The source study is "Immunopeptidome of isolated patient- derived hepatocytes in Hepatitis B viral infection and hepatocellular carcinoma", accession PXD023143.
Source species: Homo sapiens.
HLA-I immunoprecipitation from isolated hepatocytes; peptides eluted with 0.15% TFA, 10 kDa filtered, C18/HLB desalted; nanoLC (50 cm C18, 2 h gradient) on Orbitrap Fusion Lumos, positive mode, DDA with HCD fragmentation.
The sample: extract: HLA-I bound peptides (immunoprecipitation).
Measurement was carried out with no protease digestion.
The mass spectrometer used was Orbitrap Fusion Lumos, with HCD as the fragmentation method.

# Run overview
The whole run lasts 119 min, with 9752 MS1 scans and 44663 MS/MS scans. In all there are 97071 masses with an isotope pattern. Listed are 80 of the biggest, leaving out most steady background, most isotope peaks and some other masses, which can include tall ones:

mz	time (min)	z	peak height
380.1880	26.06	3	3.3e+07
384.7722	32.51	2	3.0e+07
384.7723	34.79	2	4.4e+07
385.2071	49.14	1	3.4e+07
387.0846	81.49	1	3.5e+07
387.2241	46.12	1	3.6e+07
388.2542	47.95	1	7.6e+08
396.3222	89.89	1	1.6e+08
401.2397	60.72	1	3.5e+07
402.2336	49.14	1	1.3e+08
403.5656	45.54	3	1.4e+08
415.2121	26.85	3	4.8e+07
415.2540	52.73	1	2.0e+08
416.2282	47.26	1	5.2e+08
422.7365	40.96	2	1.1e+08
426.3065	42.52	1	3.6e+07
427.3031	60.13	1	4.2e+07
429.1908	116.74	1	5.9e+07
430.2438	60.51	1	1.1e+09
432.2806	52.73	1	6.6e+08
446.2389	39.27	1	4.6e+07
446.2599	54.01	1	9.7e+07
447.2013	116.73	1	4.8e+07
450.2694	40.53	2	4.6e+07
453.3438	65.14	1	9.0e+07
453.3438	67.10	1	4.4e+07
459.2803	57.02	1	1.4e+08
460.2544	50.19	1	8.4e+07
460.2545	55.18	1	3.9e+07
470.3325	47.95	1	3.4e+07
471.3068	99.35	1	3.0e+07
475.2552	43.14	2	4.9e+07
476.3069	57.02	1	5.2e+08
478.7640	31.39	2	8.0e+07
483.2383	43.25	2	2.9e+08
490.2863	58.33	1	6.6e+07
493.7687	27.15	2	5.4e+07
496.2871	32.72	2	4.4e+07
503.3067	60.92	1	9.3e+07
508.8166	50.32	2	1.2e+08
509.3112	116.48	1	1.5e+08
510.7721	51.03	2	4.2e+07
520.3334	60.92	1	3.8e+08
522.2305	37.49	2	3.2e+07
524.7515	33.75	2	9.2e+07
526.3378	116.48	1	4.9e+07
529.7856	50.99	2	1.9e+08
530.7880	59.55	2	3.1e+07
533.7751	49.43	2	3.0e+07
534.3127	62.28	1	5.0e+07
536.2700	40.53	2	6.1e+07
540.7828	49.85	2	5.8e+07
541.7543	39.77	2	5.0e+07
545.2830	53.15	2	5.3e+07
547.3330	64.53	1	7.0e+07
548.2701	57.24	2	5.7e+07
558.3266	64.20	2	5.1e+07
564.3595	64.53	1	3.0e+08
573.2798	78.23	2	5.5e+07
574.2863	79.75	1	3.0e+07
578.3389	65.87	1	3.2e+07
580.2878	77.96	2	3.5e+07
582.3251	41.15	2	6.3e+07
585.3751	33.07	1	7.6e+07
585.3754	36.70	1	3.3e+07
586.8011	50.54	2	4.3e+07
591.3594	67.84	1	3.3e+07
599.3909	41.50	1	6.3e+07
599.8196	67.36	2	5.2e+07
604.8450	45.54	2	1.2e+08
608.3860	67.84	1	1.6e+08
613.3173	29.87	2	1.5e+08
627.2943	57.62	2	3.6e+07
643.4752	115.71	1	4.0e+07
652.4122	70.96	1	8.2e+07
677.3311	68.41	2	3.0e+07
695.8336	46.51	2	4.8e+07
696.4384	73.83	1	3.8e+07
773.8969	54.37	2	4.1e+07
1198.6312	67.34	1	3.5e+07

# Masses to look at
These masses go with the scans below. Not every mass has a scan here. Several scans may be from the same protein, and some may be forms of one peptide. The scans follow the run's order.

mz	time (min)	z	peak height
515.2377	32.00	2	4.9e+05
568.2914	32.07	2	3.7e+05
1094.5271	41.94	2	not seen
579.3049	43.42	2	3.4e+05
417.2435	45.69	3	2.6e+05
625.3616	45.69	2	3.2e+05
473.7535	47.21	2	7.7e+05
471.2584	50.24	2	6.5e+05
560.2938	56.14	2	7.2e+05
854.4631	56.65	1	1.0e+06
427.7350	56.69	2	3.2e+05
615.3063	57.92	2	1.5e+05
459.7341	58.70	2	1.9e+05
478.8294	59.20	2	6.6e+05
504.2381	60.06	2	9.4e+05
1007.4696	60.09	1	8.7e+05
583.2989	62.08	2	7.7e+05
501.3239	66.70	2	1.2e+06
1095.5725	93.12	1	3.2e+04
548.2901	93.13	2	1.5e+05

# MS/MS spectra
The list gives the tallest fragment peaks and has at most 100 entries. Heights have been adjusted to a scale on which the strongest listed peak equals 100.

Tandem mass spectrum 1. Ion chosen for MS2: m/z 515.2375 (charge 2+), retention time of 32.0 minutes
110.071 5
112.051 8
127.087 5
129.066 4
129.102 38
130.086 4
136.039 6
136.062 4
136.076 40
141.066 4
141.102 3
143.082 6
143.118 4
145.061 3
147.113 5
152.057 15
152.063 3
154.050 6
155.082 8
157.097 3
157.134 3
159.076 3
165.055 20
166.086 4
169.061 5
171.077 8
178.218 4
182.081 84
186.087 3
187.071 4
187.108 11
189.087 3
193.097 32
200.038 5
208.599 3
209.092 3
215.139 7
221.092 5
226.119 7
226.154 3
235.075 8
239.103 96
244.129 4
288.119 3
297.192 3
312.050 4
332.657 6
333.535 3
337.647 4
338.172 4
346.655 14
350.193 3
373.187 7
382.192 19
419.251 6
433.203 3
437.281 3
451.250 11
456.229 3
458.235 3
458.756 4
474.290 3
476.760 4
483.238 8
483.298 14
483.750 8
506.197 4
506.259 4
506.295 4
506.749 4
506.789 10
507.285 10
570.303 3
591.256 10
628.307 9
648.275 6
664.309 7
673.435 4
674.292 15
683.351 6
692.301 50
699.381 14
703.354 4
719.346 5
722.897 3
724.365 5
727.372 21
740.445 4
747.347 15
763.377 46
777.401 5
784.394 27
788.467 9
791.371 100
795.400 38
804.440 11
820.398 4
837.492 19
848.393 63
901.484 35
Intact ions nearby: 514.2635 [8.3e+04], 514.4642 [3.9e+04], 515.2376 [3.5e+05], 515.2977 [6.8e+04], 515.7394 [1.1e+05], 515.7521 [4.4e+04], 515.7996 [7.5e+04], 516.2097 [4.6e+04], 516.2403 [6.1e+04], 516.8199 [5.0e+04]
Ions assigned:
y1 182.08
y2 239.10
y3 338.17
y6 724.37
y7 795.40
b2 235.08
b5 591.26
b6 692.30
b6²⁺ 346.66
b7 791.37
b8 848.39
y2-H2O 221.09
b2-CH4SO 171.08
b6-CH4SO 628.31
b6-H2O 674.29
b6-H2O²⁺ 337.65
b7-CH4SO 727.37
b8-CH4SO 784.39
a6 664.31
a7 763.38
a8 820.40
precursor-CH4SO²⁺ 483.24
int(VG-CO) 129.10
int(VG) 157.10
int(ARET) 458.24
immonium Y 136.08
Candidate: SM[+15.9949]ARETVGY
Reliability: 99%
Source protein: Inhibitor of growth protein 3 (ING3, Q9NXR8)

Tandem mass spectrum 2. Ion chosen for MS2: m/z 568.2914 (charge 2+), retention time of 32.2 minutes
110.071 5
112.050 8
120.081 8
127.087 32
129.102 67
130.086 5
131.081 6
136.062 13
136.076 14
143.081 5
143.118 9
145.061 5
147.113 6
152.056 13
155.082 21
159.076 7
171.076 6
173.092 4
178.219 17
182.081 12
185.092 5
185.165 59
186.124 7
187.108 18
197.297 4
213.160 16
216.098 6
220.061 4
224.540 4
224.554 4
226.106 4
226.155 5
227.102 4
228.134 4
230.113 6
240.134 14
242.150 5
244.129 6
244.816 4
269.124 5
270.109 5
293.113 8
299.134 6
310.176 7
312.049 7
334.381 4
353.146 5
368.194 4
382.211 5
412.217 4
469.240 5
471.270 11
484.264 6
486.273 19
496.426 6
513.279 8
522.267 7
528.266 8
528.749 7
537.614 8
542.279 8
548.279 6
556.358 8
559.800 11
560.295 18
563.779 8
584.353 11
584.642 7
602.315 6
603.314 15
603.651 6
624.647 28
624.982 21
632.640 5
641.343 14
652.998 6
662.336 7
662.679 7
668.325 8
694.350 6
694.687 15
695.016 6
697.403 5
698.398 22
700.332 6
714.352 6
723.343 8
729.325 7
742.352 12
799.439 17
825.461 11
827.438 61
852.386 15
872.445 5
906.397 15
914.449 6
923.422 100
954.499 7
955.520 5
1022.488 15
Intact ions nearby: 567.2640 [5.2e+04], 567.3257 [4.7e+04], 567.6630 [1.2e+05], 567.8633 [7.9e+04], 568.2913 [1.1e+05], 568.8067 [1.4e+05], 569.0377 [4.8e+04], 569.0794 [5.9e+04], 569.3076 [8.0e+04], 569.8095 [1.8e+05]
Ions assigned:
y1 182.08
y5 723.34
y6 852.39
y7 923.42
y8 1022.49
b2 213.16
b6 697.40
b7 825.46
b8 954.50
y2-H2O 293.11
y7-NH3 906.40
b8-NH3²⁺ 469.24
a2 185.17
immonium Y 136.08
Candidate: IVAERQQEY
Reliability: 99%
Source protein: Dystonin (DST, Q03001)

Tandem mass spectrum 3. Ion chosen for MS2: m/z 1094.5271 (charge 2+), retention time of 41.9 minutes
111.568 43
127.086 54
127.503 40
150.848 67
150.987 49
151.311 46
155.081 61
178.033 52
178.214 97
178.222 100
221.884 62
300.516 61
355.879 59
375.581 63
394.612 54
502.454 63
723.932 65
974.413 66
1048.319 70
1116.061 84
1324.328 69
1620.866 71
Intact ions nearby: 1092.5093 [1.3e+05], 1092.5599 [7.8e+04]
Ions assigned: no ion series assigned
Candidate: no peptide assigned

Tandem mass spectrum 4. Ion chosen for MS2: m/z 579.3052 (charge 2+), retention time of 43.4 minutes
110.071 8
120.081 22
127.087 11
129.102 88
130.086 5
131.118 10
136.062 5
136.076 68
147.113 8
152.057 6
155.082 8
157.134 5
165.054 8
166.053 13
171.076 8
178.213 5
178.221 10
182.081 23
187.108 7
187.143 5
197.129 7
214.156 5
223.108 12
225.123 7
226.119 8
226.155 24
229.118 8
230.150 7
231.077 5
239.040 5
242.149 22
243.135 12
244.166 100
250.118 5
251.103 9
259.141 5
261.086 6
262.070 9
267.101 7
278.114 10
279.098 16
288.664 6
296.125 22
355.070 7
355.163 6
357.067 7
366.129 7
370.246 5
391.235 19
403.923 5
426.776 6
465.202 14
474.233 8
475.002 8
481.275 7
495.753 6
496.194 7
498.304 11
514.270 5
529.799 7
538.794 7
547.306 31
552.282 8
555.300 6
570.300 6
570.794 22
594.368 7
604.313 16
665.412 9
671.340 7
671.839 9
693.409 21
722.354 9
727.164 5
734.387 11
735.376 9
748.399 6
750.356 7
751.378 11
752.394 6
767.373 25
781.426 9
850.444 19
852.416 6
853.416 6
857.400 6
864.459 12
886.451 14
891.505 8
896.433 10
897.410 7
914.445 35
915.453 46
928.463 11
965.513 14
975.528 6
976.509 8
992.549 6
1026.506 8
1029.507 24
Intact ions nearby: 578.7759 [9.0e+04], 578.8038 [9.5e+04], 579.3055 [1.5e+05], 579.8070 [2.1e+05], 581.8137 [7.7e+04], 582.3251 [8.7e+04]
Ions assigned:
y1 147.11
y2 244.17
y3 391.24
y6 781.43
y7 928.46
y8 1029.51
b2 230.15
b5 604.31
b6 767.37
b7 914.45
y1-H2O 129.10
y1-NH3 130.09
y2-H2O 226.16
y7-CH4SO 864.46
y8-CH4SO 965.51
b6-NH3 750.36
b7-CH4SO 850.44
b7-H2O 896.43
a7 886.45
precursor-CH4SO²⁺ 547.31
precursor-H2O²⁺ 570.30
precursor-NH3²⁺ 570.79
immonium F 120.08
immonium Y 136.08
Candidate: KTM[+15.9949]NIYFPK
Reliability: 99%
Source protein: Phospholipase A-2-activating protein (PLAA, Q9Y263)

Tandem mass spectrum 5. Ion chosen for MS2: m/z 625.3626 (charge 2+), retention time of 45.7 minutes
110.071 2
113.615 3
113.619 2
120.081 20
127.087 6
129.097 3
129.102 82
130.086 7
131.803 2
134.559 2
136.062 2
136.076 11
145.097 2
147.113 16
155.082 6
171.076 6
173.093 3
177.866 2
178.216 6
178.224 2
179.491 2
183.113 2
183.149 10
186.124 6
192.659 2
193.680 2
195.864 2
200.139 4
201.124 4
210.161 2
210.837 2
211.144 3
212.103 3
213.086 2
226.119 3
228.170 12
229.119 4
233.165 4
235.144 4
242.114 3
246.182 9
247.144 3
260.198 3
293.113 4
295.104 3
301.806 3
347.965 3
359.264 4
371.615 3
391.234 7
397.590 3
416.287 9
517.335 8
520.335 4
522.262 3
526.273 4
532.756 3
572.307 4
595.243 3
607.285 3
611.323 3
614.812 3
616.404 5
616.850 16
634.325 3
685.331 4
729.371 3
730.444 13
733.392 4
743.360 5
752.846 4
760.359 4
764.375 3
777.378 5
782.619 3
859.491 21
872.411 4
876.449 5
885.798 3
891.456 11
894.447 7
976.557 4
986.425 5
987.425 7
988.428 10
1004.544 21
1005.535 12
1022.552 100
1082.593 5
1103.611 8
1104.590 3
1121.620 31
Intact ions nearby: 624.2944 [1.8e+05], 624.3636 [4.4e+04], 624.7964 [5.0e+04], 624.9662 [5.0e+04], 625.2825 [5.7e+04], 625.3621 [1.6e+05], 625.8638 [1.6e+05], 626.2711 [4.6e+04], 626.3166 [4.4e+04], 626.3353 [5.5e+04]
Ions assigned:
y1 147.11
y2 246.18
y3 359.26
y4 416.29
y5 517.34
y6 616.40
y7 730.44
y8 859.49
y9 1022.55
y10 1121.62
b2 228.17
b3 391.23
b5 634.33
b6 733.39
b8 891.46
b9 1004.54
b10 1103.61
y1-H2O 129.10
y1-NH3 130.09
y9-NH3 1005.54
y10-NH3 1104.59
b2-H2O 210.16
b2-NH3 211.14
precursor-NH3²⁺ 616.85
int(VT-H2O) 183.11
int(VT) 201.12
int(YE) 293.11
immonium Y 136.08
Candidate: KVYENVTGLVK
Reliability: 99%
Source protein: Focal adhesion kinase 1 (PTK2, Q05397)

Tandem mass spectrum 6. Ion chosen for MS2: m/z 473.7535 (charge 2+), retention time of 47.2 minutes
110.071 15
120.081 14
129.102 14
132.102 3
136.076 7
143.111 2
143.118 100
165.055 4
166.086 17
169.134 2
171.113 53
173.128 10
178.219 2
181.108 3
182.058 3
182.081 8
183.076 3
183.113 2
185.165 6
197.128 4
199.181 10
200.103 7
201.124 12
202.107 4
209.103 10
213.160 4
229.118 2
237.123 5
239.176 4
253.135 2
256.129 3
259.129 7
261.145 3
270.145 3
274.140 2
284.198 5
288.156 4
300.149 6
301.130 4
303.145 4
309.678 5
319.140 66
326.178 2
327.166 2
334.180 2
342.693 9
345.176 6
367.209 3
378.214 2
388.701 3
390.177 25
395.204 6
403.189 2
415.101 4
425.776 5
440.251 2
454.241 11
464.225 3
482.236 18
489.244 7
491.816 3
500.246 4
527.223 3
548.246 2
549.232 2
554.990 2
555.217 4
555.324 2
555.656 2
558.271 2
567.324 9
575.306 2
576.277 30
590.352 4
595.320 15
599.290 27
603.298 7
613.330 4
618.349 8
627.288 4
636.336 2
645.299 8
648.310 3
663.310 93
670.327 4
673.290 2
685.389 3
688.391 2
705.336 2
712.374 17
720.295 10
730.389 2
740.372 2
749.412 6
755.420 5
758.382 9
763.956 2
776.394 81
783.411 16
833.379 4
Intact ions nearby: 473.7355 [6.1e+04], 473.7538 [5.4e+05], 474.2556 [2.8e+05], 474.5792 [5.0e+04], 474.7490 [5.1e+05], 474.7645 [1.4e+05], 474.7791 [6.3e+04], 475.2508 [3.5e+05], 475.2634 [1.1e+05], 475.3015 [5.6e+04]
Ions assigned:
y1 182.08
y2 319.14
y3 390.18
y4 489.24
y5 576.28
y6 663.31
y7 776.39
y7²⁺ 388.70
b2 171.11
b3 284.20
y2-H2O 301.13
y5-H2O 558.27
y6-H2O 645.30
y7-H2O 758.38
b5-H2O 440.25
a2 143.12
int(IS-CO) 173.13
int(AH-CO) 181.11
int(IS-H2O) 183.11
int(VI-CO) 185.17
int(IS) 201.12
int(AH) 209.10
int(VI) 213.16
int(SSV-H2O) 256.13
int(ISS-H2O) 270.15
int(SSV) 274.14
int(ISS) 288.16
int(SSVA) 345.18
int(SVAH) 395.20
immonium H 110.07
immonium Y 136.08
Candidate: AVISSVAHY
Reliability: 99%
Source protein: E3 ubiquitin-protein ligase RNF139 (RNF139, Q8WU17)

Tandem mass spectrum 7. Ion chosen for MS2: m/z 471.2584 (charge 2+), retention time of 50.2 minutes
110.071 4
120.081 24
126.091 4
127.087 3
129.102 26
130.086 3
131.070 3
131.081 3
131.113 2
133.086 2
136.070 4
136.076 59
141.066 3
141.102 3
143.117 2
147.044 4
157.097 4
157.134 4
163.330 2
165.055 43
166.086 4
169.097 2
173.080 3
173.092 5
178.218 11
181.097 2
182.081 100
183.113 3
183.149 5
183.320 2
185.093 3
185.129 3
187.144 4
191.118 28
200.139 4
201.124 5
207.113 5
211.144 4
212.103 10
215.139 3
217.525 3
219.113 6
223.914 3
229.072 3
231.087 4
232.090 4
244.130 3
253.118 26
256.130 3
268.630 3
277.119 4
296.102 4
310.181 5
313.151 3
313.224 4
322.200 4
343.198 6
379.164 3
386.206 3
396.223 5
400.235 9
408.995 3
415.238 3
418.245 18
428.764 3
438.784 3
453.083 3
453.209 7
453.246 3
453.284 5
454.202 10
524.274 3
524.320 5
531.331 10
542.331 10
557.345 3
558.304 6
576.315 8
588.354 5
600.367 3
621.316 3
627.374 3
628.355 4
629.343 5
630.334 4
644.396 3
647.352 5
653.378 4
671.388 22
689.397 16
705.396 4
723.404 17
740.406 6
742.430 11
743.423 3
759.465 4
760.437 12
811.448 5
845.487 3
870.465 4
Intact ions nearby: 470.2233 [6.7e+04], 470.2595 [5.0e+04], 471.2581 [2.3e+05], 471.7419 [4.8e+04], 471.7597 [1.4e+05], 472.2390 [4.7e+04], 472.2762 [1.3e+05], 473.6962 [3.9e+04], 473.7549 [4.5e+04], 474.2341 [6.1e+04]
Ions assigned:
y1 182.08
y2 253.12
y5 524.27
y7 723.40
y8 870.47
b2 219.11
b4 418.25
b5 531.33
b6 588.35
b7 689.40
b8 760.44
y7-H2O 705.40
b4-H2O 400.24
b7-H2O 671.39
b8-H2O 742.43
a2 191.12
int(AI-CO) 157.13
int(TA) 173.09
int(AI) 185.13
int(KA) 200.14
int(KAI) 313.22
int(AIGT) 343.20
immonium F 120.08
immonium Y 136.08
Candidate: AFKAIGTAY
Reliability: 99%
Source protein: DnaJ homolog subfamily B member 12 (DNAJB12, Q9NXW2)

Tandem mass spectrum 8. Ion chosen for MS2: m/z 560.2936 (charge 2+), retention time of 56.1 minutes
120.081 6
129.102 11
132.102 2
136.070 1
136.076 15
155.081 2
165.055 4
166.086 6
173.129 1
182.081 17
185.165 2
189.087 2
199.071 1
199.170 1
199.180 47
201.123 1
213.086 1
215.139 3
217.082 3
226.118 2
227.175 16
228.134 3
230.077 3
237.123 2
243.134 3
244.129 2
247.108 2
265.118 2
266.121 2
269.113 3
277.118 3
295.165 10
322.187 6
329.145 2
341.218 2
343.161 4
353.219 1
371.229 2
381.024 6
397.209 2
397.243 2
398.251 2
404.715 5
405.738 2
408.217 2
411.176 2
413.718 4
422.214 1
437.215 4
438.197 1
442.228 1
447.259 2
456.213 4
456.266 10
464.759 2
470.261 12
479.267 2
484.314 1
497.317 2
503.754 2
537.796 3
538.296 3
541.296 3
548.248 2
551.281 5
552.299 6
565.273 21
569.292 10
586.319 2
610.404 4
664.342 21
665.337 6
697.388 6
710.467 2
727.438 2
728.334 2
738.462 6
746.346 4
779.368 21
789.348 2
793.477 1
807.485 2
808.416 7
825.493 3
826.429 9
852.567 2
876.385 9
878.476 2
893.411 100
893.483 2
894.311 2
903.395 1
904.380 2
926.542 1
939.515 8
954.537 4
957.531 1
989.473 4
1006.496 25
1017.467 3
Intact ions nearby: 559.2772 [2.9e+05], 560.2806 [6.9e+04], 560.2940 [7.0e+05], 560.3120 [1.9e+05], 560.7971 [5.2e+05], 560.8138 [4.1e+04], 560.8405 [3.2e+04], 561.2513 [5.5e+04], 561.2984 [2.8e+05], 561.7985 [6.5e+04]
Ions assigned:
y1 166.09
y2 322.19
y3 437.22
y4 565.27
y5 664.34
y6 779.37
y7 893.41
y8 1006.50
y8²⁺ 503.75
b2 227.18
b3 341.22
y4-NH3 548.25
y7-NH3 876.39
y8-NH3 989.47
a2 199.18
int(LN) 228.13
int(ND) 230.08
int(NDV) 329.15
int(LND) 343.16
int(LNDV) 442.23
immonium F 120.08
Candidate: ILNDVQDRF
Reliability: 99%
Source protein: Spliceosome RNA helicase DDX39B (DDX39B, Q13838) (or a close relative)

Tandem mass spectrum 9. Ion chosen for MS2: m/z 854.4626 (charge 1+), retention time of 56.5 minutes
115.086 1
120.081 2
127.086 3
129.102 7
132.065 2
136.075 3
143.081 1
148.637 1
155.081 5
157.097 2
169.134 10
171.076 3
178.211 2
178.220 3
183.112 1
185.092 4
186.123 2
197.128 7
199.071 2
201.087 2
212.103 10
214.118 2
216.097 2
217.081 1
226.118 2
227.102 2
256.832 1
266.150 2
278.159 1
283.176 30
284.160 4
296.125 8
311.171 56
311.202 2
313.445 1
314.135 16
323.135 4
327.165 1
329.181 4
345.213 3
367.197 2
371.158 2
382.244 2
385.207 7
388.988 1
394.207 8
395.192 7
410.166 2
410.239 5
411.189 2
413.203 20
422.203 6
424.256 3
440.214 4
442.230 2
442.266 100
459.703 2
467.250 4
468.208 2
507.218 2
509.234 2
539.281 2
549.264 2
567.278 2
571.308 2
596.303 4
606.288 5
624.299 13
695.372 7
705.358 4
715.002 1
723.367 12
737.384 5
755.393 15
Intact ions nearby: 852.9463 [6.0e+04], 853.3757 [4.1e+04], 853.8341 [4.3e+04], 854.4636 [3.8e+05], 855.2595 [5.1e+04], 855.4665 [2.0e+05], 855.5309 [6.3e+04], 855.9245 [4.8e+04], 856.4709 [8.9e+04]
Ions assigned:
y4 345.21
y5 442.27
y6 571.31
y8 755.39
b2 197.13
b3 284.16
b4 413.20
b6 567.28
b7 624.30
b8 723.37
y8-H2O 737.38
b4-H2O 395.19
b6-H2O 549.26
b7-H2O 606.29
b8-H2O 705.36
a2 169.13
a4 385.21
a6 539.28
a7 596.30
a8 695.37
int(PG-CO) 127.09
int(GV-CO) 129.10
int(PG) 155.08
int(GV) 157.10
int(PS) 185.09
int(SE-H2O) 199.07
int(PGG) 212.10
int(GGV) 214.12
int(SE) 217.08
int(EP) 227.10
int(PSE-H2O) 296.13
int(PGGV) 311.17
int(PSE) 314.14
int(SEPG) 371.16
int(PSEP) 411.19
int(PSEPG) 468.21
Candidate: VPSEPGGVL
Reliability: 99%
Source protein: Tyrosine-protein phosphatase non-receptor type 6 (PTPN6, P29350)

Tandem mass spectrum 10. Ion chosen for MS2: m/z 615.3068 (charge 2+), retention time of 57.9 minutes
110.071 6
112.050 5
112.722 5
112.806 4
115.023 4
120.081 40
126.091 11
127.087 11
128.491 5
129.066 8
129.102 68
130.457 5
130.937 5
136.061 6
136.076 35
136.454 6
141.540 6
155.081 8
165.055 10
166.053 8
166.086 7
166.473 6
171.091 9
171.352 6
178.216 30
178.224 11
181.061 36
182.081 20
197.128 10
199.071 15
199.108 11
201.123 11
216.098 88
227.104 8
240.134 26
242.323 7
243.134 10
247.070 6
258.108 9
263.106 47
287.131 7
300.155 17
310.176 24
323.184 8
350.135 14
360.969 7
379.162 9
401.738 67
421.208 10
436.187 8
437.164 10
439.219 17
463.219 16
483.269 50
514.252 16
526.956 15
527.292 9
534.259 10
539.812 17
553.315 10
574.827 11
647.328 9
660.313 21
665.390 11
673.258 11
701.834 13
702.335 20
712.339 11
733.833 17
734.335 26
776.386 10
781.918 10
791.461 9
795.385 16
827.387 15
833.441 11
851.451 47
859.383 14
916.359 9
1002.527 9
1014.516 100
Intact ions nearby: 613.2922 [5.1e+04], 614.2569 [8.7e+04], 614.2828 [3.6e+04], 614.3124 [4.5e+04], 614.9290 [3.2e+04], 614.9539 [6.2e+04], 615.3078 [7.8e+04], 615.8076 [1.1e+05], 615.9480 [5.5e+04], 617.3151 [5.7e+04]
Ions assigned:
y1 182.08
y2 310.18
y3 439.22
y5 665.39
y7 851.45
y8 1014.52
b2 216.10
b3 379.16
b4 436.19
y3-H2O 421.21
y7-H2O 833.44
b2-NH3 199.07
int(GEL) 300.16
int(YGE) 350.14
int(YGEL) 463.22
immonium Y 136.08
Candidate: SQYGELIEKY
Reliability: 99%
Source protein: UMP-CMP kinase (CMPK1, P30085)

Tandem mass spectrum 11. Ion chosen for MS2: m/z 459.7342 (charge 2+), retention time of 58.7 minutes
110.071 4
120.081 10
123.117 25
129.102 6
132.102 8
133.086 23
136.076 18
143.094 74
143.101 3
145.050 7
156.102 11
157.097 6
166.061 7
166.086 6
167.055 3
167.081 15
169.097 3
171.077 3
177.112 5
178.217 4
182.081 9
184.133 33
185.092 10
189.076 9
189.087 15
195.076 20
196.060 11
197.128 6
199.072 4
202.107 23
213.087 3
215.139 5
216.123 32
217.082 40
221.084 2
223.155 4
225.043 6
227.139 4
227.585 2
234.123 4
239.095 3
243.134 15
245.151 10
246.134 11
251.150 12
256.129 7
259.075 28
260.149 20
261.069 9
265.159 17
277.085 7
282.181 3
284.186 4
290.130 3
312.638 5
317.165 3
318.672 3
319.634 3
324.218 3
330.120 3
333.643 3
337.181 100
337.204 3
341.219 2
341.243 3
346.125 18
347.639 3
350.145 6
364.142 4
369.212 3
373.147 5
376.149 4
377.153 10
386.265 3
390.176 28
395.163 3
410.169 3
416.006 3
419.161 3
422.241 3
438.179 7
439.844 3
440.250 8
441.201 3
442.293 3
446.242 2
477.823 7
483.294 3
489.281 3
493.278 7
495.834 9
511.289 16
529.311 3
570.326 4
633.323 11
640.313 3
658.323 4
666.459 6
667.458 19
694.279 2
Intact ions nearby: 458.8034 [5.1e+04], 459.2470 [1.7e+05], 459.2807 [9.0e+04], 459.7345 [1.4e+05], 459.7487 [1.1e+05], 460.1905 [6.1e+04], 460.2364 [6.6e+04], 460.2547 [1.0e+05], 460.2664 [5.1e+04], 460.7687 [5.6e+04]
Ions assigned:
y1 132.10
b2 185.09
b3 256.13
b4 369.21
b5 440.25
b6 511.29
b7 658.32
y2-H2O 243.13
b2-H2O 167.08
b5-H2O 422.24
b6-H2O 493.28
b7-H2O 640.31
a2 157.10
a4 341.22
a6 483.29
Candidate: SPALAAM[+15.9949]EL
Reliability: 90%
Source protein: U5 small nuclear ribonucleoprotein 200 kDa helicase (SNRNP200, O75643)

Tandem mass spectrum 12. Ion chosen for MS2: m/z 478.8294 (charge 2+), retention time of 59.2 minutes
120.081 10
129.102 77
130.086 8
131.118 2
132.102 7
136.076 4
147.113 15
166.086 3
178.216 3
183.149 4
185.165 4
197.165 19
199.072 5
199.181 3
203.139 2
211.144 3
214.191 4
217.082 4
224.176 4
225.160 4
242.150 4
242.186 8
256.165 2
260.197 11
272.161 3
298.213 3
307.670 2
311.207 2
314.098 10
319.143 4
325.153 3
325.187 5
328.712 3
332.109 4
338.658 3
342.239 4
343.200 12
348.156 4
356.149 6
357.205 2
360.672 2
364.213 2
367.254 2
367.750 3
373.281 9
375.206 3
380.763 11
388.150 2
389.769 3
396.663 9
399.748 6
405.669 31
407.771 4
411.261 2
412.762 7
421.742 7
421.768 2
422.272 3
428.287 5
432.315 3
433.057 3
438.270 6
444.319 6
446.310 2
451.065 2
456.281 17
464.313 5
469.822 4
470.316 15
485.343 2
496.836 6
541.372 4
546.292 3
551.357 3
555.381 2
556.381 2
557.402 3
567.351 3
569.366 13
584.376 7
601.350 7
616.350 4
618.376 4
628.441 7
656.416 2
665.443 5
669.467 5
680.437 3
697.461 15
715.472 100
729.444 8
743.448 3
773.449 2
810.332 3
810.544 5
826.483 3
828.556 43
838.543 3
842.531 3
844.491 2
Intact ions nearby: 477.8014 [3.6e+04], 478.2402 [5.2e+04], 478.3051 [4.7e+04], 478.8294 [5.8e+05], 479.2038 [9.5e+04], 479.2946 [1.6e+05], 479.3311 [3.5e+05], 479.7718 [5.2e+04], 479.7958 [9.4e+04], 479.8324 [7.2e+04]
Ions assigned:
y1 147.11
y2 260.20
y3 373.28
y4 444.32
y5 557.40
y6 628.44
y7 715.47
y8 828.56
b2 242.19
b6 584.38
b7 697.46
b8 810.54
y1-H2O 129.10
y1-NH3 130.09
b2-H2O 224.18
b2-NH3 225.16
b3-H2O 311.21
b6-NH3 567.35
b7-NH3 680.44
a2 214.19
a6 556.38
a7 669.47
precursor-H2O²⁺ 469.82
precursor-NH3²⁺ 470.32
int(ALA) 256.17
int(ISA) 272.16
int(LAL) 298.21
int(SALA) 343.20
Candidate: KISALALLK
Reliability: 99%
Source protein: COP9 signalosome complex subunit 5 (COPS5, Q92905)

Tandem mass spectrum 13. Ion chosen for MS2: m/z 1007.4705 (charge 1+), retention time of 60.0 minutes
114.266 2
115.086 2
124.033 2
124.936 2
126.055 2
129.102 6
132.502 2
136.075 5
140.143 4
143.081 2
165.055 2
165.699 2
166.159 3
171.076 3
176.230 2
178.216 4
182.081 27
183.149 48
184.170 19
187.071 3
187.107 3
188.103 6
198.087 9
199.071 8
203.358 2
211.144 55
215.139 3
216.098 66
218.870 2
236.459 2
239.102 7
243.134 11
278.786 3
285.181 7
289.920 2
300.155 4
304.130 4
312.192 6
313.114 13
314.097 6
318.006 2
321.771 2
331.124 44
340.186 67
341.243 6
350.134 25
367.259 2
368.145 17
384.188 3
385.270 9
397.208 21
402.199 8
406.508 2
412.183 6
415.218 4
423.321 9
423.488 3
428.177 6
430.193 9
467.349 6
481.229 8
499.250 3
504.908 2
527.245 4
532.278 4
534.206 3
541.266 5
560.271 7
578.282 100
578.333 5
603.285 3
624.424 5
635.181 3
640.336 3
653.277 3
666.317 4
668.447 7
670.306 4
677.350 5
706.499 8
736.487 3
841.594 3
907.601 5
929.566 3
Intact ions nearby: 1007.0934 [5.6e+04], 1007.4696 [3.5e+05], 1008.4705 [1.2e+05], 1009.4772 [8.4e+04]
Ions assigned:
y1 182.08
y2 239.10
y3 368.15
y4 481.23
y5 578.28
y6 677.35
b2 216.10
b3 331.12
b4 430.19
b5 527.25
b6 640.34
y3-H2O 350.13
y5-H2O 560.27
b4-H2O 412.18
a2 188.10
a4 402.20
a5 499.25
int(LEG) 300.16
int(PLE) 340.19
int(PLEG) 397.21
immonium Y 136.08
Candidate: NTDVPLEGY
Reliability: 99%
Source protein: Phosphatidylinositol 3,4,5-trisphosphate-dependent Rac exchanger 2 protein (PREX2, Q70Z35)

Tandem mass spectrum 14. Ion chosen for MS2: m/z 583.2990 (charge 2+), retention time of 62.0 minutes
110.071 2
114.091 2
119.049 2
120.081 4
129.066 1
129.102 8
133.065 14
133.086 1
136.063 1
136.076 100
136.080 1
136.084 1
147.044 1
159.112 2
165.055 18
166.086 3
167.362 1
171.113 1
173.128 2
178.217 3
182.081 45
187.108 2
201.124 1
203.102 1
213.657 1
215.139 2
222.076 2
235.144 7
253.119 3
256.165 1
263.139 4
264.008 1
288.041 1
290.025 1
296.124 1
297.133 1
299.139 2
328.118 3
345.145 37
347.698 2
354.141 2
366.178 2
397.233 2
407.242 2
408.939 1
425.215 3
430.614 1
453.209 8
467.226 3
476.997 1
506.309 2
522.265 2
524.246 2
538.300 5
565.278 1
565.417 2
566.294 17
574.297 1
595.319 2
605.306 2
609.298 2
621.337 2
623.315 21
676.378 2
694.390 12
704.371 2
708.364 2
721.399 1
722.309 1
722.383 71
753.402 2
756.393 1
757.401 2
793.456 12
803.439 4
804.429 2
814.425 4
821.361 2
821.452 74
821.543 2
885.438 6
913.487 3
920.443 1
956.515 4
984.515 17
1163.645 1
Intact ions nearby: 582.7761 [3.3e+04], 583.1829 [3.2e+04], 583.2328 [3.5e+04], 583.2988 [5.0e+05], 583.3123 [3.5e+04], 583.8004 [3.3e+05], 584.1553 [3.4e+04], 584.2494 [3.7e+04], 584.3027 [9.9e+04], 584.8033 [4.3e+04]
Ions assigned:
y1 182.08
y2 345.15
b2 201.12
b4 453.21
b5 566.29
b6 623.32
b7 722.38
b8 821.45
b9 984.52
b6-H2O 605.31
b7-H2O 704.37
b8-H2O 803.44
a2 173.13
a4 425.22
a5 538.30
a6 595.32
a7 694.39
a8 793.46
a9 956.52
precursor-H2O²⁺ 574.30
int(LG) 171.11
int(VY-CO) 235.14
int(GVV) 256.17
int(VY) 263.14
int(TDH) 354.14
int(DHL) 366.18
int(HLGV) 407.24
int(TDHL) 467.23
immonium H 110.07
immonium Y 136.08
Candidate: VTDHLGVVYY
Reliability: 99%
Source protein: DnaJ homolog subfamily B member 12 (DNAJB12, Q9NXW2)

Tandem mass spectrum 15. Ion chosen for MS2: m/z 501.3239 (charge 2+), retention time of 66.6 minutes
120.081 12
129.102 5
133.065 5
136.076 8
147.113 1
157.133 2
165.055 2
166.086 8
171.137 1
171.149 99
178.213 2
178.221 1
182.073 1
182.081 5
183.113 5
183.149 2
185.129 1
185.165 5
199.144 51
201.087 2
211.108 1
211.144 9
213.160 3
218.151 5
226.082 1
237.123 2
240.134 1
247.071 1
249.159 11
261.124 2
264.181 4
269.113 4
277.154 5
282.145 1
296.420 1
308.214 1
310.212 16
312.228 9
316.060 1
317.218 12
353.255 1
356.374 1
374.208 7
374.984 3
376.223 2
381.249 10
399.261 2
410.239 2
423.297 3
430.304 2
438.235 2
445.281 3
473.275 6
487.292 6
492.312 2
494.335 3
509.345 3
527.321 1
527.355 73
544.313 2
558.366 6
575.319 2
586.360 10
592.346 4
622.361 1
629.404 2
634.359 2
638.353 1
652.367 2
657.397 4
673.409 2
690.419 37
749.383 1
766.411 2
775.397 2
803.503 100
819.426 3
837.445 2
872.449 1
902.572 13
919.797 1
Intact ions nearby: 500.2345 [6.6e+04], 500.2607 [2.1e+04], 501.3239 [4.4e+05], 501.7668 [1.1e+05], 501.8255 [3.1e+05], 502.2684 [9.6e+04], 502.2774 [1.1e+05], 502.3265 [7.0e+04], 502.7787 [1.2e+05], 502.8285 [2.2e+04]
Ions assigned:
y1 147.11
y2 218.15
y3 317.22
y4 430.30
y5 527.36
y5²⁺ 264.18
y6 690.42
y7 803.50
y8 902.57
b2 199.14
b3 312.23
y1-H2O 129.10
a2 171.15
int(PL-CO) 183.15
int(VL-CO) 185.17
int(PL) 211.14
int(VL) 213.16
int(LY-CO) 249.16
int(YP) 261.12
int(LY) 277.15
int(PLV) 310.21
int(LYP) 374.21
int(VLY) 376.22
int(PLVA) 381.25
int(VLYP) 473.28
int(LYPL) 487.29
immonium Y 136.08
Candidate: VVLYPLVAK
Reliability: 99%
Source protein: AH receptor-interacting protein (AIP, O00170)

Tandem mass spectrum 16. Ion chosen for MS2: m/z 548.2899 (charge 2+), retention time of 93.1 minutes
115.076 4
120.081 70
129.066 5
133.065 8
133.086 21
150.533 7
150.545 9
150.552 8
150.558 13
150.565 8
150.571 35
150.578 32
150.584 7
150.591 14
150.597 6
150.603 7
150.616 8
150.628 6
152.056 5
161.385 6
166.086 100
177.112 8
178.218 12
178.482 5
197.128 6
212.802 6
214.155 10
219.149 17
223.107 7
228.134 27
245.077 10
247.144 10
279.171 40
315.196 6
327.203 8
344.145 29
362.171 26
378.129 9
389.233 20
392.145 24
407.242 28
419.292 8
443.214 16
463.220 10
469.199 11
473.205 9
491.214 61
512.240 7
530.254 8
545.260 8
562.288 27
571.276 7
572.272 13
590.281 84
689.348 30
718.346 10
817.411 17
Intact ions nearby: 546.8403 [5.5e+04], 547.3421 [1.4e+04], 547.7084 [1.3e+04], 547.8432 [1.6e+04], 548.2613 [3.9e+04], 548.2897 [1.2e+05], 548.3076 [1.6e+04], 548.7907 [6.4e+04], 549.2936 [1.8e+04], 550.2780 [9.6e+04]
Ions assigned:
y1 166.09
y2 279.17
b2 247.14
b3 362.17
b4 491.21
b5 590.28
b6 689.35
b7 817.41
b4-H2O 473.21
b5-H2O 572.27
a2 219.15
a4 463.22
a5 562.29
int(VQ) 228.13
int(DE) 245.08
int(VVQ) 327.20
int(DEV) 344.15
int(FDE) 392.15
int(DEVV) 443.21
immonium F 120.08
Candidate: VFDEVVQIF
Reliability: 99%
Source protein: UMP-CMP kinase (CMPK1, P30085)

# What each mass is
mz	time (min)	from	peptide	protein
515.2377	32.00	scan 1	SM[+15.9949]ARETVGY	ING3
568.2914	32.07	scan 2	IVAERQQEY	DST
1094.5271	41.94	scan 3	unknown	-
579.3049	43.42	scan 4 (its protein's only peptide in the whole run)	KTM[+15.9949]NIYFPK	PLAA (rests on one peptide)
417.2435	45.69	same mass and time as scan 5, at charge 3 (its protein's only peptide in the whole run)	KVYENVTGLVK	PTK2 (rests on one peptide)
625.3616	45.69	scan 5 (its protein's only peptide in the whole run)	KVYENVTGLVK	PTK2 (rests on one peptide)
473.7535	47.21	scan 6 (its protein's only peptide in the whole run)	AVISSVAHY	RNF139 (rests on one peptide)
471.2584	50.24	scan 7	AFKAIGTAY	DNAJB12
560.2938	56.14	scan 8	ILNDVQDRF	DDX39B (or a close relative)
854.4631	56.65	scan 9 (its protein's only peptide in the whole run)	VPSEPGGVL	PTPN6 (rests on one peptide)
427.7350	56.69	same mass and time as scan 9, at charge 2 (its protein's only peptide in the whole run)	VPSEPGGVL	PTPN6 (rests on one peptide)
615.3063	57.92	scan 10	SQYGELIEKY	CMPK1
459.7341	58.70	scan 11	SPALAAM[+15.9949]EL	SNRNP200
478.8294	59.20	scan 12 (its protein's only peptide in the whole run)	KISALALLK	COPS5 (rests on one peptide)
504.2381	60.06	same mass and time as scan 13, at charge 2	NTDVPLEGY	PREX2
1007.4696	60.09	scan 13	NTDVPLEGY	PREX2
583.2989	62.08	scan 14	VTDHLGVVYY	DNAJB12
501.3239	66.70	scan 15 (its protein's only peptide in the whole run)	VVLYPLVAK	AIP (rests on one peptide)
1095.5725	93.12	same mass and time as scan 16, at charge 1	VFDEVVQIF	CMPK1
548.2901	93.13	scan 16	VFDEVVQIF	CMPK1

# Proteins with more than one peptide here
- Scans 7 and 14: 2 peptides of DnaJ homolog subfamily B member 12 (DNAJB12, Q9NXW2). These scans cover residues 150-158 and 287-296 of its 375 residues.
- Scans 10 and 16: 2 peptides of UMP-CMP kinase (CMPK1, P30085). These scans cover residues 47-56 and 184-192 of its 196 residues.